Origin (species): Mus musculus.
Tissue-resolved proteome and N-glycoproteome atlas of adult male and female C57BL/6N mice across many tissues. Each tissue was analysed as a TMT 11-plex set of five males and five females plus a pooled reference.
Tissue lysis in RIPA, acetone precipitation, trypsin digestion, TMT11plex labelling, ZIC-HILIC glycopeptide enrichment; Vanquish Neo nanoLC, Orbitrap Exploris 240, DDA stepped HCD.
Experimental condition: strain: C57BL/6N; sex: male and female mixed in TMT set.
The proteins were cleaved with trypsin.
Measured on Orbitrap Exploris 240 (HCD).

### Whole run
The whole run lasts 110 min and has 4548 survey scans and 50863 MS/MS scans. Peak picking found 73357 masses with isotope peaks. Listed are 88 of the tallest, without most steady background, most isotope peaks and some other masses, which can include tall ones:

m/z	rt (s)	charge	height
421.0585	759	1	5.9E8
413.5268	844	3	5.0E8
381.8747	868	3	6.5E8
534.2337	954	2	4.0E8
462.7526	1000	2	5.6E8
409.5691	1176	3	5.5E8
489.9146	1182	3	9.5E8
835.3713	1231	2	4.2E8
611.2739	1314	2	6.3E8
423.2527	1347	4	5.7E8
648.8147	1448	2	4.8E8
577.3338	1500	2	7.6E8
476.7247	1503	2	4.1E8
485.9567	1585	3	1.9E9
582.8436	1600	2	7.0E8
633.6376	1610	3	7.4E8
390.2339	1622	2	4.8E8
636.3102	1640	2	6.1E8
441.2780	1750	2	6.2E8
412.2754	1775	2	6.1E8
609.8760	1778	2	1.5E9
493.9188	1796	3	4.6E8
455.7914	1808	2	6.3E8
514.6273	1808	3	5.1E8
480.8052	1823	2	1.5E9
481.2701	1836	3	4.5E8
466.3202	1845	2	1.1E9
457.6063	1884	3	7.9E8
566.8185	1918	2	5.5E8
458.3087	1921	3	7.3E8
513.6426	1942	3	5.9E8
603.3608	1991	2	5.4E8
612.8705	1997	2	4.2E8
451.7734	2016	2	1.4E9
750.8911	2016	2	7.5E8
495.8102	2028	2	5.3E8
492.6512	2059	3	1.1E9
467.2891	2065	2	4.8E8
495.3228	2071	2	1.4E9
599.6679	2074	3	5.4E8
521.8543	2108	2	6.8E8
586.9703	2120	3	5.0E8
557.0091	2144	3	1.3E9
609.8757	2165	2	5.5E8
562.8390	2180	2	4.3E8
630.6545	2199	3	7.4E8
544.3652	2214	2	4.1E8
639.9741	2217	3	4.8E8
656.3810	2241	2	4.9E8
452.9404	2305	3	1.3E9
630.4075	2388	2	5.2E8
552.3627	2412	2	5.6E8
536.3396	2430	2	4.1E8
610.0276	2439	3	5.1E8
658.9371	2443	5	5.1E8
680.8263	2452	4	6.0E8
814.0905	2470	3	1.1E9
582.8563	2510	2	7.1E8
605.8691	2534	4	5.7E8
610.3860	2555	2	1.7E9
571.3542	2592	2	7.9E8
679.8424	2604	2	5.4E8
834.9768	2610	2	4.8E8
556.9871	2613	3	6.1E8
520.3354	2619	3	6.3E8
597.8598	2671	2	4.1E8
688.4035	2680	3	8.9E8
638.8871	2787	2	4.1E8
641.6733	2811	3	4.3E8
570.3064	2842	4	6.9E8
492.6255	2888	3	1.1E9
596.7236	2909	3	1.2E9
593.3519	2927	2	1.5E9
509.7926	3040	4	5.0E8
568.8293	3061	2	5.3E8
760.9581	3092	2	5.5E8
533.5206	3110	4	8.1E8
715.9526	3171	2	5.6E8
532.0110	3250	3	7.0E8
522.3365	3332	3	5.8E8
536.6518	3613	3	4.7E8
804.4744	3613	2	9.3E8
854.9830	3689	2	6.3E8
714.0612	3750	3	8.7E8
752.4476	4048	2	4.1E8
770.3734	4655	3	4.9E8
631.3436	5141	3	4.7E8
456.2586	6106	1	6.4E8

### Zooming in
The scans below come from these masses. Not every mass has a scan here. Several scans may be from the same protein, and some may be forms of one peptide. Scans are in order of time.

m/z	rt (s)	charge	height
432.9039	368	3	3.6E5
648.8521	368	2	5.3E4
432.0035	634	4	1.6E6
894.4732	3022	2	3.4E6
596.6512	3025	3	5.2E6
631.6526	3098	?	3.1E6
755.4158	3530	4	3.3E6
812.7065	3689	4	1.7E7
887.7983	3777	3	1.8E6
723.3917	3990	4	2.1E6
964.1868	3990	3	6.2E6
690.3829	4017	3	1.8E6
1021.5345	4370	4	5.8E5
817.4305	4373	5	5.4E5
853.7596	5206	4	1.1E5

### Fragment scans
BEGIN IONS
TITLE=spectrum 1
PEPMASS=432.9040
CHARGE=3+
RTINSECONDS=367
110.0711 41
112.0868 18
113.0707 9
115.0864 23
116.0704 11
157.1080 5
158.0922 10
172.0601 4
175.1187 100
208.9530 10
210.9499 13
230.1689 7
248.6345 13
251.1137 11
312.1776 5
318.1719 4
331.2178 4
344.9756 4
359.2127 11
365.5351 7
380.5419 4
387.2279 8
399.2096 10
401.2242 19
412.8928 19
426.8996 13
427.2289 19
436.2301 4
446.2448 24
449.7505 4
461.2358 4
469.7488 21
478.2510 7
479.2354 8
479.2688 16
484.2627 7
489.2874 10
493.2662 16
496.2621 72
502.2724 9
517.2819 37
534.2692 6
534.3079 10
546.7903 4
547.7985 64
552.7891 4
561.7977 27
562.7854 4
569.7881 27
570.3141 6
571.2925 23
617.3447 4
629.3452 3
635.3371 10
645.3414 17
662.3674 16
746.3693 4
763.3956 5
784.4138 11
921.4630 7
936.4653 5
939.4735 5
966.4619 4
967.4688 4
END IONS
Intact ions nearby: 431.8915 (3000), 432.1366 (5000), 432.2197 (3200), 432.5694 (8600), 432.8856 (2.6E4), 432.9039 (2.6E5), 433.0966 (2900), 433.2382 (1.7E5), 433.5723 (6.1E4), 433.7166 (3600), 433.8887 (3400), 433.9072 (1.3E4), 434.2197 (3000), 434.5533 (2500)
Sequence: [TMT6plex]-ESAQRPSHR
P(correct): 0.99
Protein: Carboxylesterase 1D (Ces1d, Q8VCT4)
Ions assigned:
110.0711  H immonium
112.0868  R-NH3 immonium
157.1080  y1-H2O
158.0922  y1-NH3
175.1187  y1
230.1689  tag ion
248.6345  y4++
312.1776  y2
318.1719  y5-NH3++
331.2178  a1
359.2127  b1
399.2096  y3
401.2242  b5++
426.8996  precursor-H2O+++
427.2289  precursor-NH3+++
446.2448  b2
449.7505  b6++
461.2358  y8-NH3++
469.7488  y8++
478.2510  y4-H2O
479.2354  y4-NH3
484.2627  b7-H2O++
489.2874  a3
493.2662  b7++
496.2621  y4
517.2819  b3
552.7891  b8-H2O++
561.7977  b8++
617.3447  a4
635.3371  y5-NH3
645.3414  b4
763.3956  y6-NH3
784.4138  b5-NH3
921.4630  y8-NH3

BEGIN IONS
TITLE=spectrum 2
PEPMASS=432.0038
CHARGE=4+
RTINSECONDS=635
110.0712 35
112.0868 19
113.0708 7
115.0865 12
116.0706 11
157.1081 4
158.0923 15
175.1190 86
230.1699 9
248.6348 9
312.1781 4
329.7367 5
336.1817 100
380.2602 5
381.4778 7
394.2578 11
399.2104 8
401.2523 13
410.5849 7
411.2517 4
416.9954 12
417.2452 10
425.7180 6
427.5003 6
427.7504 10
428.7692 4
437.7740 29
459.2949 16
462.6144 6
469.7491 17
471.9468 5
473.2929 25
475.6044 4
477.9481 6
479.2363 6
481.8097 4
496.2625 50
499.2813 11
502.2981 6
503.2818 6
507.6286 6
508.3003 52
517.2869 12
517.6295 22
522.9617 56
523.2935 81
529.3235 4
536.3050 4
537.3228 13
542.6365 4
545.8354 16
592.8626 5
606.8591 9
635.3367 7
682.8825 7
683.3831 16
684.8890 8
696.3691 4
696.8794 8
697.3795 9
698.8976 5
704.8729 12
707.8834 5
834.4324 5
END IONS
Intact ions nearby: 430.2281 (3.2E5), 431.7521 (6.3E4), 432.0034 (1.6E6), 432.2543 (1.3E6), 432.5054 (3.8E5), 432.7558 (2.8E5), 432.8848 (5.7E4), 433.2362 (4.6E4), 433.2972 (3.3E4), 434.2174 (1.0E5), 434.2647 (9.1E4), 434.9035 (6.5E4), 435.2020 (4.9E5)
Compared with scan 1, the neutral mass is about 428.30 Da heavier. Shared peaks include that scan's y1, y2, y3, y4, y4++ and y8++.
Sequence: [TMT6plex]-AK[TMT6plex]ESAQRPSHR
P(correct): 0.99
Protein: Carboxylesterase 1D (Ces1d, Q8VCT4)
Ions assigned:
110.0712  H immonium
112.0868  R-NH3 immonium
157.1081  y1-H2O
158.0923  y1-NH3
175.1190  y1
230.1699  tag ion
248.6348  y4++
312.1781  y2
329.7367  b2++
394.2578  b3++
399.2104  y3
410.5849  b7+++
427.5003  precursor-H2O++++
427.7504  precursor-NH3++++
428.7692  b4-H2O++
437.7740  b4++
469.7491  y8++
471.9468  b9+++
473.2929  b5++
475.6044  y10+++
479.2363  y4-NH3
496.2625  y4
517.6295  b10+++
537.3228  b6++
606.8591  b7-NH3++
635.3367  y5-NH3
698.8976  b9-NH3++
834.4324  y7-NH3

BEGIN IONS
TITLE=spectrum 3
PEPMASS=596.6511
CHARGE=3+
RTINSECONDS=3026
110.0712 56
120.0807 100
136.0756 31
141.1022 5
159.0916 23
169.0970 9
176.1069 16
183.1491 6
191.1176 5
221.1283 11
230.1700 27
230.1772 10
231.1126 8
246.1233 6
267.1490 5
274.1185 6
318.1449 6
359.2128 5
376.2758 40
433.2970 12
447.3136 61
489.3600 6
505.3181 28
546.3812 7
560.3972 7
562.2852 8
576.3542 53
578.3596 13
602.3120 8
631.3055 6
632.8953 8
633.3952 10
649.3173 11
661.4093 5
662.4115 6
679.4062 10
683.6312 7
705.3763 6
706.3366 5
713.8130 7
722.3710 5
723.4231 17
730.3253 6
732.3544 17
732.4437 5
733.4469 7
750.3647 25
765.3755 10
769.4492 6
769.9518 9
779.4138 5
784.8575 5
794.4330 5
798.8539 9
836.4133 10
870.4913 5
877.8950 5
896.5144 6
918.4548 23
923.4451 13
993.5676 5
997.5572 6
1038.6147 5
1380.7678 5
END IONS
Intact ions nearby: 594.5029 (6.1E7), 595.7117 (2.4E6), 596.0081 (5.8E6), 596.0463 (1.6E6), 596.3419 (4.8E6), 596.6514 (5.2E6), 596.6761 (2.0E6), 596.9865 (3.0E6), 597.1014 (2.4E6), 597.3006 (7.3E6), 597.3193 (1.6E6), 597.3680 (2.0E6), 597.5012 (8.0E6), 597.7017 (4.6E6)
Sequence: [TMT6plex]-C[Carbamidomethyl]ATSTPAFFAEK[TMT6plex]
P(correct): 0.99
Protein: Annexin A1 (Anxa1, P10107)
Ions assigned:
120.0807  F immonium
230.1700  tag ion
376.2758  y1
505.3181  y2
562.2852  b3
576.3542  y3
631.3055  b4-H2O
649.3173  b4
722.3710  a5
723.4231  y4
732.3544  b5-H2O
750.3647  b5
870.4913  y5
918.4548  b7

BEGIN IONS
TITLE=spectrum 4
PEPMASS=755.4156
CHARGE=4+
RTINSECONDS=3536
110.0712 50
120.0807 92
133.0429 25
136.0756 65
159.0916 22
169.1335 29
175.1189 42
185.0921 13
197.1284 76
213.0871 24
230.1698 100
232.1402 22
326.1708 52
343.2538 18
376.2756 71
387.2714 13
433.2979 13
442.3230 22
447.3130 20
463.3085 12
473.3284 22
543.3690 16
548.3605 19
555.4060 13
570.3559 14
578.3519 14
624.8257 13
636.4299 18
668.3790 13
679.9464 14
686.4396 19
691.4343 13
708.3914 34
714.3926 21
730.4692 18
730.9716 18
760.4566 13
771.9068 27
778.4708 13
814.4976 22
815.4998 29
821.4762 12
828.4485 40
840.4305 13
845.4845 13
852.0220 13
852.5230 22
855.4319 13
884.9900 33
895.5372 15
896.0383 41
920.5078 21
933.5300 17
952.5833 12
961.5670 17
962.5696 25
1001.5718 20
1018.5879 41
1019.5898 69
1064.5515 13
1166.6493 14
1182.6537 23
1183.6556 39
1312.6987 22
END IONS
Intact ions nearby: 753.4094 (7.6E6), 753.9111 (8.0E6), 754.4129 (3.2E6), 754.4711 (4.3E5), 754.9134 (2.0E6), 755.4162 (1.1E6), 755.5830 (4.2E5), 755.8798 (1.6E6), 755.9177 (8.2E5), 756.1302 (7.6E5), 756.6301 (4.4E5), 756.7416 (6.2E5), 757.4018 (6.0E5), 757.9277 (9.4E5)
Sequence: K[TMT6plex]YGISLC[Carbamidomethyl]QAILDETK[TMT6plex]GDYEK[TMT6plex]
P(correct): 0.98
Protein: Annexin A1 (Anxa1, P10107)
Ions assigned:
133.0429  C(cam) immonium
136.0756  Y immonium
230.1698  tag ion
376.2756  y1
578.3519  b3
668.3790  y3
691.4343  b4
714.3926  y8++
760.4566  b5-H2O
771.9068  y9++
778.4708  b5
828.4485  y10++
840.4305  y5
884.9900  y11++
920.5078  y12++
1064.5515  y14++

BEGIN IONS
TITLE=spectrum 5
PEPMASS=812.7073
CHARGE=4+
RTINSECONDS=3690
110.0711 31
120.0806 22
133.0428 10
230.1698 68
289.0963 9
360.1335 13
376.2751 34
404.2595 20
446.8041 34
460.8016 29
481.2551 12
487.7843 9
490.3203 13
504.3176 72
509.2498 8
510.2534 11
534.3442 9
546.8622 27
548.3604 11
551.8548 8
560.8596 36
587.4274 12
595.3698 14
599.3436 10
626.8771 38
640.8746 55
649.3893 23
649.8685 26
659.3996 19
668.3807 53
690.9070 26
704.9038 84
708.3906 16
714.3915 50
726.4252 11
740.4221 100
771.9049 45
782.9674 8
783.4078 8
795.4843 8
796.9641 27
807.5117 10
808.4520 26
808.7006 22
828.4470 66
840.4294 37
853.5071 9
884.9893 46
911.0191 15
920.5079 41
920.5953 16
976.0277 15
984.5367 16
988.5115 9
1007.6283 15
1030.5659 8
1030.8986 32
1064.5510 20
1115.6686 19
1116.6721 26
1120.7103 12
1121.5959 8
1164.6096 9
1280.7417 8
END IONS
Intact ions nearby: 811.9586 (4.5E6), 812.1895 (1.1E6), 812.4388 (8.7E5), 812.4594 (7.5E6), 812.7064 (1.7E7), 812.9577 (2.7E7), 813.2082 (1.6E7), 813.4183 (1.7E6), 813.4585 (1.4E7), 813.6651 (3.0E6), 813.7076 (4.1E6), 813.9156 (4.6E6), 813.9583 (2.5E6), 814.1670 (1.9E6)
Against scan 4, this peptide measures about 229.17 Da heavier. Shared peaks include scan 4's y3, y5, y8++, y9++, y10++, y11++, y12++ and y14++. Moved by the same mass: that scan's b3 to 807.5117, b4 to 920.5953, b5 to 1007.6283.
Sequence: [TMT6plex]-K[TMT6plex]YGISLC[Carbamidomethyl]QAILDETK[TMT6plex]GDYEK[TMT6plex]
P(correct): 0.99
Protein: Annexin A1 (Anxa1, P10107)
Ions assigned:
133.0428  C(cam) immonium
230.1698  tag ion
289.0963  internal-C[Carbamidomethyl]Q
360.1335  internal-C[Carbamidomethyl]QA
376.2751  y1
404.2595  b3++
460.8016  b4++
504.3176  b5++
551.8548  b6-H2O++
560.8596  b6++
587.4274  b1
599.3436  y6++
640.8746  b7++
649.8685  y7++
668.3807  y3
704.9038  b8++
714.3915  y8++
740.4221  b9++
771.9049  y9++
783.4078  y4
796.9641  b10++
807.5117  b3
808.4520  precursor-NH3++++
808.7006  precursor-NH3++++ isotope
828.4470  y10++
840.4294  y5
853.5071  b11++
884.9893  y11++
911.0191  b12++
920.5079  y12++
920.5953  b4
976.0277  y13-NH3++
984.5367  y13++
1007.6283  b5
1064.5510  y14++
1120.7103  b6
1164.6096  y16++
1280.7417  b7

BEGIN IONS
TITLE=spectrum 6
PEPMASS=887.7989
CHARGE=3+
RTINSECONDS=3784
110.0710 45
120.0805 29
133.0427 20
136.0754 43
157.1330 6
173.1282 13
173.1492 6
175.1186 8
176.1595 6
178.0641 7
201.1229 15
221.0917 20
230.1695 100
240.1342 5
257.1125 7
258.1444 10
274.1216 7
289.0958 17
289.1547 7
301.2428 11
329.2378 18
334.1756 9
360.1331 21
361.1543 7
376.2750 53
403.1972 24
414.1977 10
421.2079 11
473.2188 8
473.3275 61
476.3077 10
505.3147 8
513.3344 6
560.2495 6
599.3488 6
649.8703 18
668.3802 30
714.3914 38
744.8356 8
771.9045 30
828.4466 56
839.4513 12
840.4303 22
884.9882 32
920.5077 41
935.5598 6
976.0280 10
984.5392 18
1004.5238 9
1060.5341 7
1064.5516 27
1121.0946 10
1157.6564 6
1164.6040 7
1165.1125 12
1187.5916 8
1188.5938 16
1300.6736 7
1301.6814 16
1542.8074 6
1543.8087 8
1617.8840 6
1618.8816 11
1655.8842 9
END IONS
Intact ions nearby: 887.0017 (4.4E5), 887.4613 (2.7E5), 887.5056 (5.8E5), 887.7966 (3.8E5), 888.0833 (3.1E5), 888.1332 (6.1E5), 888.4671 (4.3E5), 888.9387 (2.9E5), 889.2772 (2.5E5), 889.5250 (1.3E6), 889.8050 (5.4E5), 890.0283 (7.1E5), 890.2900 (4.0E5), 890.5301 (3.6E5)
Compared with scan 4, the neutral mass is about 357.26 Da lighter. Recurring here: scan 4's y3, y5, y8++, y9++, y10++, y11++, y12++ and y14++. Shifted by that mass: that scan's b3 to 221.0917 (b2 here), b4 to 334.1756 (b3 here), b5 to 421.2079 (b4 here).
Sequence: YGISLC[Carbamidomethyl]QAILDETK[TMT6plex]GDYEK[TMT6plex]
P(correct): 0.99
Protein: Annexin A1 (Anxa1, P10107)
Ions assigned:
133.0427  C(cam) immonium
136.0754  Y immonium
173.1282  internal-IS-CO
201.1229  internal-IS
221.0917  b2
230.1695  tag ion
240.1342  internal-GIS-H2O
258.1444  internal-GIS
274.1216  internal-LC[Carbamidomethyl]
289.0958  internal-C[Carbamidomethyl]Q
334.1756  b3
360.1331  internal-C[Carbamidomethyl]QA
361.1543  internal-SLC[Carbamidomethyl]
376.2750  y1
403.1972  b4-H2O
421.2079  b4
473.2188  internal-LC[Carbamidomethyl]QA
505.3147  y2
599.3488  y6++
649.8703  y7++
668.3802  y3
714.3914  y8++
771.9045  y9++
828.4466  y10++
840.4303  y5
884.9882  y11++
920.5077  y12++
976.0280  y13-NH3++
984.5392  y13++
1064.5516  y14++
1121.0946  y15++
1164.6040  y16++
1165.1125  y16++ isotope
1542.8074  y9
1543.8087  y9 isotope
1655.8842  y10

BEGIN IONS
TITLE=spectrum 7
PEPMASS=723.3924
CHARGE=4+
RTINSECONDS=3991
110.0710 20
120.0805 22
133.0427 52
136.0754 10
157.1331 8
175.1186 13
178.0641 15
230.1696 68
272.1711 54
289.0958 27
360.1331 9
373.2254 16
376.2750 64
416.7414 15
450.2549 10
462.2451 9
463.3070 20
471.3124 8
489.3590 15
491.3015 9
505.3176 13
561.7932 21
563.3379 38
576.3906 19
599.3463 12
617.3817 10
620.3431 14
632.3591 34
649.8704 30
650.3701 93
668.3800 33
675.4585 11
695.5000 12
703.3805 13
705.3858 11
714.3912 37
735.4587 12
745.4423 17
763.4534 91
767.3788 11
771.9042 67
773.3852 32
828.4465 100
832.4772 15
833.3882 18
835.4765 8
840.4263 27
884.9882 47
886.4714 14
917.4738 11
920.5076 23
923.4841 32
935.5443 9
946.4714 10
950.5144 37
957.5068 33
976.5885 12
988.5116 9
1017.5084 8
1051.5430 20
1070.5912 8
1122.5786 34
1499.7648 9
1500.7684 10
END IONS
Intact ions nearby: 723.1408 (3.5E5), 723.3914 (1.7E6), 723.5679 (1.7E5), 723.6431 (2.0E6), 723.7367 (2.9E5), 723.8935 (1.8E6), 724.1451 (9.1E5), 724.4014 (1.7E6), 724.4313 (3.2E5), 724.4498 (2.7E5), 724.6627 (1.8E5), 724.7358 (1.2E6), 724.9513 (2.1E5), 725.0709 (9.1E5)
Compared with scan 6, the neutral mass is about 229.17 Da heavier. Recurring here: scan 6's y5, y6++, y7++, y8++, y9++, y10++, y11++ and y12++. Shifted by that mass: scan 6's b2 to 450.2549, b3 to 563.3379, b4 to 650.3701.
Sequence: [TMT6plex]-YGISLC[Carbamidomethyl]QAILDETK[TMT6plex]GDYEK[TMT6plex]
P(correct): 0.99
Protein: Annexin A1 (Anxa1, P10107)
Ions assigned:
133.0427  C(cam) immonium
136.0754  Y immonium
230.1696  tag ion
289.0958  internal-C[Carbamidomethyl]Q
360.1331  internal-C[Carbamidomethyl]QA
376.2750  y1
450.2549  b2
505.3176  y2
563.3379  b3
599.3463  y6++
632.3591  b4-H2O
649.8704  y7++
650.3701  b4
668.3800  y3
703.3805  internal-DETK[TMT6plex]
705.3858  y8-H2O++
714.3912  y8++
735.4587  a5
745.4423  b5-H2O
763.4534  b5
771.9042  y9++
828.4465  y10++
840.4263  y5
884.9882  y11++
920.5076  y12++
923.4841  b6
1051.5430  b7
1122.5786  b8

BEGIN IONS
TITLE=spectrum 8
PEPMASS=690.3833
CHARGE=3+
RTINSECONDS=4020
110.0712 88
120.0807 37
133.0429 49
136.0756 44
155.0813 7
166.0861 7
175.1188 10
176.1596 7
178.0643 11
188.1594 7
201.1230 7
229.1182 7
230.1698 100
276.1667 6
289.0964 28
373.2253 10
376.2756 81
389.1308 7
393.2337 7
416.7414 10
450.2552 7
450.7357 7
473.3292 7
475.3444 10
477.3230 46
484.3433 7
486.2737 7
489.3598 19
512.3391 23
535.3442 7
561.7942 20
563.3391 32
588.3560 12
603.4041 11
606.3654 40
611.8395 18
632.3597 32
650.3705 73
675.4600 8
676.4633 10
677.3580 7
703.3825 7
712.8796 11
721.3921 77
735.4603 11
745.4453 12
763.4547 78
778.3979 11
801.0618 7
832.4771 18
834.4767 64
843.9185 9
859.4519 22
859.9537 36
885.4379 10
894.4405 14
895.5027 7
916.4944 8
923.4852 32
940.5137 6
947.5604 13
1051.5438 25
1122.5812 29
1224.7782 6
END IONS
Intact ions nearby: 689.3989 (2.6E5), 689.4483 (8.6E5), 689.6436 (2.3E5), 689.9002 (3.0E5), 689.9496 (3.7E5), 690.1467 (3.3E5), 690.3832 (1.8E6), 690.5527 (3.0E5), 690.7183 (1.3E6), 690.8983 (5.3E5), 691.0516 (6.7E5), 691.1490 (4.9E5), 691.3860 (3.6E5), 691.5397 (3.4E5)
Compared with scan 7, the neutral mass is about 821.41 Da lighter. The peaks in common include scan 7's b2, b3, b4, b5, b6, b7, b8 and y1.
Sequence: [TMT6plex]-YGISLC[Carbamidomethyl]QAILDETK[TMT6plex]
P(correct): 0.99
Protein: Annexin A1 (Anxa1, P10107)
Ions assigned:
133.0429  C(cam) immonium
136.0756  Y immonium
201.1230  internal-IS
229.1182  internal-LD
230.1698  tag ion
289.0964  internal-C[Carbamidomethyl]Q
376.2756  y1
393.2337  b1
450.2552  b2
477.3230  y2
535.3442  a3
563.3391  b3
588.3560  y3-H2O
606.3654  y3
632.3597  b4-H2O
650.3705  b4
703.3825  y4-H2O
721.3921  y4
735.4603  a5
745.4453  b5-H2O
763.4547  b5
834.4767  y5
923.4852  b6
947.5604  y6
1051.5438  b7
1122.5812  b8

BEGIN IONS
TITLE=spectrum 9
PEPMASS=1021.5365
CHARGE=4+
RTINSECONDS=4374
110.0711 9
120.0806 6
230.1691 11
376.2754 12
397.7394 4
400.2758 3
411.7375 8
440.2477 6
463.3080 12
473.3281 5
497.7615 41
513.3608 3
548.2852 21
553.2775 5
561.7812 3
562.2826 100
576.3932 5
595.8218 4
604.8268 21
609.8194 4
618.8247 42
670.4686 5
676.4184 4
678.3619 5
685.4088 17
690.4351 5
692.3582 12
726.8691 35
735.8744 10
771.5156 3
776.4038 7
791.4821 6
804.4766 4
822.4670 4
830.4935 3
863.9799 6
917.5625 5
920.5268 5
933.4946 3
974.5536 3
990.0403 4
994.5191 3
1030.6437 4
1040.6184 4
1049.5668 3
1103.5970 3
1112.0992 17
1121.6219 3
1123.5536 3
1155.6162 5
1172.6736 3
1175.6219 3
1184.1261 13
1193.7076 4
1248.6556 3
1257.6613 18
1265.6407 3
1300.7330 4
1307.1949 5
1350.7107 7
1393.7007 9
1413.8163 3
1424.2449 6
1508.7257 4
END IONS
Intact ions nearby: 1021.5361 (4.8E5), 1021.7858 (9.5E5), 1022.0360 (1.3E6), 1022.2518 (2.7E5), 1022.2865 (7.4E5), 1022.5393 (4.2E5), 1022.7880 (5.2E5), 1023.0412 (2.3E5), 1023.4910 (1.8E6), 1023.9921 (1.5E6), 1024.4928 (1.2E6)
Sequence: [TMT6plex]-AVIGDHGDEIFSVFGSPFLK[TMT6plex]DGASEEETNLSK[TMT6plex]
P(correct): 0.99
Protein: Carboxylesterase 1D (Ces1d, Q8VCT4)
Ions assigned:
110.0711  H immonium
120.0806  F immonium
230.1691  tag ion
376.2754  y1
400.2758  b2
411.7375  b6++
440.2477  b7++
463.3080  y2
497.7615  b8++
513.3608  b3
553.2775  b9-H2O++
562.2826  b9++
576.3932  y3
609.8194  b10-H2O++
618.8247  b10++
685.4088  b5
690.4351  y4
692.3582  b11++
726.8691  b12-H2O++
735.8744  b12++
776.4038  b13-H2O++
791.4821  y5
822.4670  b6
830.4935  internal-PFLK[TMT6plex]D
920.5268  y6
933.4946  y13++
990.0403  y14++
994.5191  b8
1049.5668  y7
1112.0992  y16++
1123.5536  b9
1155.6162  y17++
1175.6219  y18-NH3++
1184.1261  y18++
1248.6556  y19-H2O++
1257.6613  y19++
1265.6407  y9
1307.1949  y20++
1350.7107  y21++
1393.7007  y11
1424.2449  y22++
1508.7257  y12

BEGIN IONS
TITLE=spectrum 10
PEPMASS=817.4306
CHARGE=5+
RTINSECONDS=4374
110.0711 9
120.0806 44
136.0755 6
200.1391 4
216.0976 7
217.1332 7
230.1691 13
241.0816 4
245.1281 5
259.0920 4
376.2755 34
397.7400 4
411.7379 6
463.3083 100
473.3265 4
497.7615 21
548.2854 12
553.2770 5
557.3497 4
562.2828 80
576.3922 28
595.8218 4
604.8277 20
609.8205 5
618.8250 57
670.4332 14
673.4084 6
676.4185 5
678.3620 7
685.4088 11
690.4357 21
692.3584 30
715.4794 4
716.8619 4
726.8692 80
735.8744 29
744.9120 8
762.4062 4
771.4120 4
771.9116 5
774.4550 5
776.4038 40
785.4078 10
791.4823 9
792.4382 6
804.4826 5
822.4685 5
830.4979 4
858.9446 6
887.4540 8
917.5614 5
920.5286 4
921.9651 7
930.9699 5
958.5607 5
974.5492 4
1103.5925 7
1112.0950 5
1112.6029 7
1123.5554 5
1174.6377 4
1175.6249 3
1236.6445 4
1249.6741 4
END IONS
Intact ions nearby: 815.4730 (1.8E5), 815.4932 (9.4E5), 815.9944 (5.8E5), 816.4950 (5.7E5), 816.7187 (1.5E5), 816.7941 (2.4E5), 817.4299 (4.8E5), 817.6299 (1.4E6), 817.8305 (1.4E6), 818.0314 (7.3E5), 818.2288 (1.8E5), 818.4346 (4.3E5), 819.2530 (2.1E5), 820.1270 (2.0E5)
Same neutral mass as scan 9, at another charge and at about the same time. The peaks in common include that scan's b12++, y1, y2, y3, y4, y5, y6 and y16++.
Sequence: [TMT6plex]-AVIGDHGDEIFSVFGSPFLK[TMT6plex]DGASEEETNLSK[TMT6plex]
P(correct): 0.99
Protein: Carboxylesterase 1D (Ces1d, Q8VCT4)
Ions assigned:
110.0711  H immonium
120.0806  F immonium
216.0976  internal-TN
217.1332  internal-PF-CO
230.1691  tag ion
241.0816  internal-EE-H2O
245.1281  internal-PF
259.0920  internal-EE
376.2755  y1
411.7379  b6++
463.3083  y2
497.7615  b8++
553.2770  b9-H2O++
562.2828  b9++
576.3922  y3
609.8205  b10-H2O++
618.8250  b10++
673.4084  y4-NH3
685.4088  b5
690.4357  y4
692.3584  b11++
726.8692  b12-H2O++
735.8744  b12++
774.4550  y5-NH3
776.4038  b13-H2O++
785.4078  b13++
791.4823  y5
822.4685  b6
830.4979  internal-PFLK[TMT6plex]D
858.9446  b14++
887.4540  b15++
920.5286  y6
921.9651  b16-H2O++
930.9699  b16++
1103.5925  y16-NH3++
1112.0950  y16++
1112.6029  y16++ isotope
1123.5554  b9
1236.6445  b10

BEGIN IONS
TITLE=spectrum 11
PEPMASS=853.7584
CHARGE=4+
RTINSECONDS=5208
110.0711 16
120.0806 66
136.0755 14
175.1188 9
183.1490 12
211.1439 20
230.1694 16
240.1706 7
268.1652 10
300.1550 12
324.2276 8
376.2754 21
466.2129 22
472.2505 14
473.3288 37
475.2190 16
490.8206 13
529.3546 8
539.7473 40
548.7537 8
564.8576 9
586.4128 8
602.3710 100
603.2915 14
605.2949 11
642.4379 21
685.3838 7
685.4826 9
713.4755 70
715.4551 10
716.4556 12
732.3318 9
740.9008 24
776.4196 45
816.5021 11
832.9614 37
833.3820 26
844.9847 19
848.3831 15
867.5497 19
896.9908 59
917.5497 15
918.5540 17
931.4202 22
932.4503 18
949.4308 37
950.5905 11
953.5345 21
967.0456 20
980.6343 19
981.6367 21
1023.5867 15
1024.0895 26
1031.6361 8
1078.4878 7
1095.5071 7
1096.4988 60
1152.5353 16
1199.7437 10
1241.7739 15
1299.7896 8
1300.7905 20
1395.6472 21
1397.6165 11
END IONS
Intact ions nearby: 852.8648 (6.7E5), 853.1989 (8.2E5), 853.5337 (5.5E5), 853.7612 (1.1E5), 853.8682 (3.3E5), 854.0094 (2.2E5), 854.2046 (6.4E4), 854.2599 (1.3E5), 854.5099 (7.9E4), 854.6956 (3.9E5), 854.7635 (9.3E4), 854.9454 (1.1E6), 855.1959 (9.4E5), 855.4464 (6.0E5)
Sequence: [TMT6plex]-LDLLGNPK[TMT6plex]ESYPFLPTVIDGVVLPK[TMT6plex]
P(correct): 0.90
Protein: Carboxylesterase 1D (Ces1d, Q8VCT4)
Ions assigned:
120.0806  F immonium
136.0755  Y immonium
230.1694  tag ion
376.2754  y1
473.3288  y2
586.4128  y3
685.4826  y4
844.9847  b11++
967.0456  b13++
1023.5867  b14++
1024.0895  b14++ isotope
Probable second peptide in the scan: [TMT6plex]-LAASEAATAISHQAIQILGGMGYVTEMPAER [z=4] - y1 175.1188, y4 472.2505, y5 603.2915, y6 732.3318, y7 833.3820, y8 932.4503, y9 1095.5071, y10 1152.5353, y13 1397.6165

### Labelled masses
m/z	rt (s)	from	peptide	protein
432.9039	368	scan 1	[TMT6plex]-ESAQRPSHR	Ces1d
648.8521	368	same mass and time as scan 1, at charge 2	[TMT6plex]-ESAQRPSHR	Ces1d
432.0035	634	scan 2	[TMT6plex]-AK[TMT6plex]ESAQRPSHR	Ces1d
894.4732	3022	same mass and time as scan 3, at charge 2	[TMT6plex]-C[Carbamidomethyl]ATSTPAFFAEK[TMT6plex]	Anxa1
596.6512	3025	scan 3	[TMT6plex]-C[Carbamidomethyl]ATSTPAFFAEK[TMT6plex]	Anxa1
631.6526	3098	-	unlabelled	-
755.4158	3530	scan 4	K[TMT6plex]YGISLC[Carbamidomethyl]QAILDETK[TMT6plex]GDYEK[TMT6plex]	Anxa1
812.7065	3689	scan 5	[TMT6plex]-K[TMT6plex]YGISLC[Carbamidomethyl]QAILDETK[TMT6plex]GDYEK[TMT6plex]	Anxa1
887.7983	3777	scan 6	YGISLC[Carbamidomethyl]QAILDETK[TMT6plex]GDYEK[TMT6plex]	Anxa1
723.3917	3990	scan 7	[TMT6plex]-YGISLC[Carbamidomethyl]QAILDETK[TMT6plex]GDYEK[TMT6plex]	Anxa1
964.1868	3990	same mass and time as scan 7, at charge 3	[TMT6plex]-YGISLC[Carbamidomethyl]QAILDETK[TMT6plex]GDYEK[TMT6plex]	Anxa1
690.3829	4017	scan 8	[TMT6plex]-YGISLC[Carbamidomethyl]QAILDETK[TMT6plex]	Anxa1
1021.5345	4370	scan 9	[TMT6plex]-AVIGDHGDEIFSVFGSPFLK[TMT6plex]DGASEEETNLSK[TMT6plex]	Ces1d
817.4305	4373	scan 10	[TMT6plex]-AVIGDHGDEIFSVFGSPFLK[TMT6plex]DGASEEETNLSK[TMT6plex]	Ces1d
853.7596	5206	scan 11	[TMT6plex]-LDLLGNPK[TMT6plex]ESYPFLPTVIDGVVLPK[TMT6plex]	Ces1d

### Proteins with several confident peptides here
- Scans 1, 2, 9, 10 and 11: 4 peptides of Carboxylesterase 1D (Ces1d, Q8VCT4). These scans cover residues 305-329, 461-492 and 550-560 of its 565 residues.
- Scans 3, 4, 5, 6, 7 and 8: 4 peptides of Annexin A1 (Anxa1, P10107). These scans cover residues 270-281 and 318-337 of its 346 residues.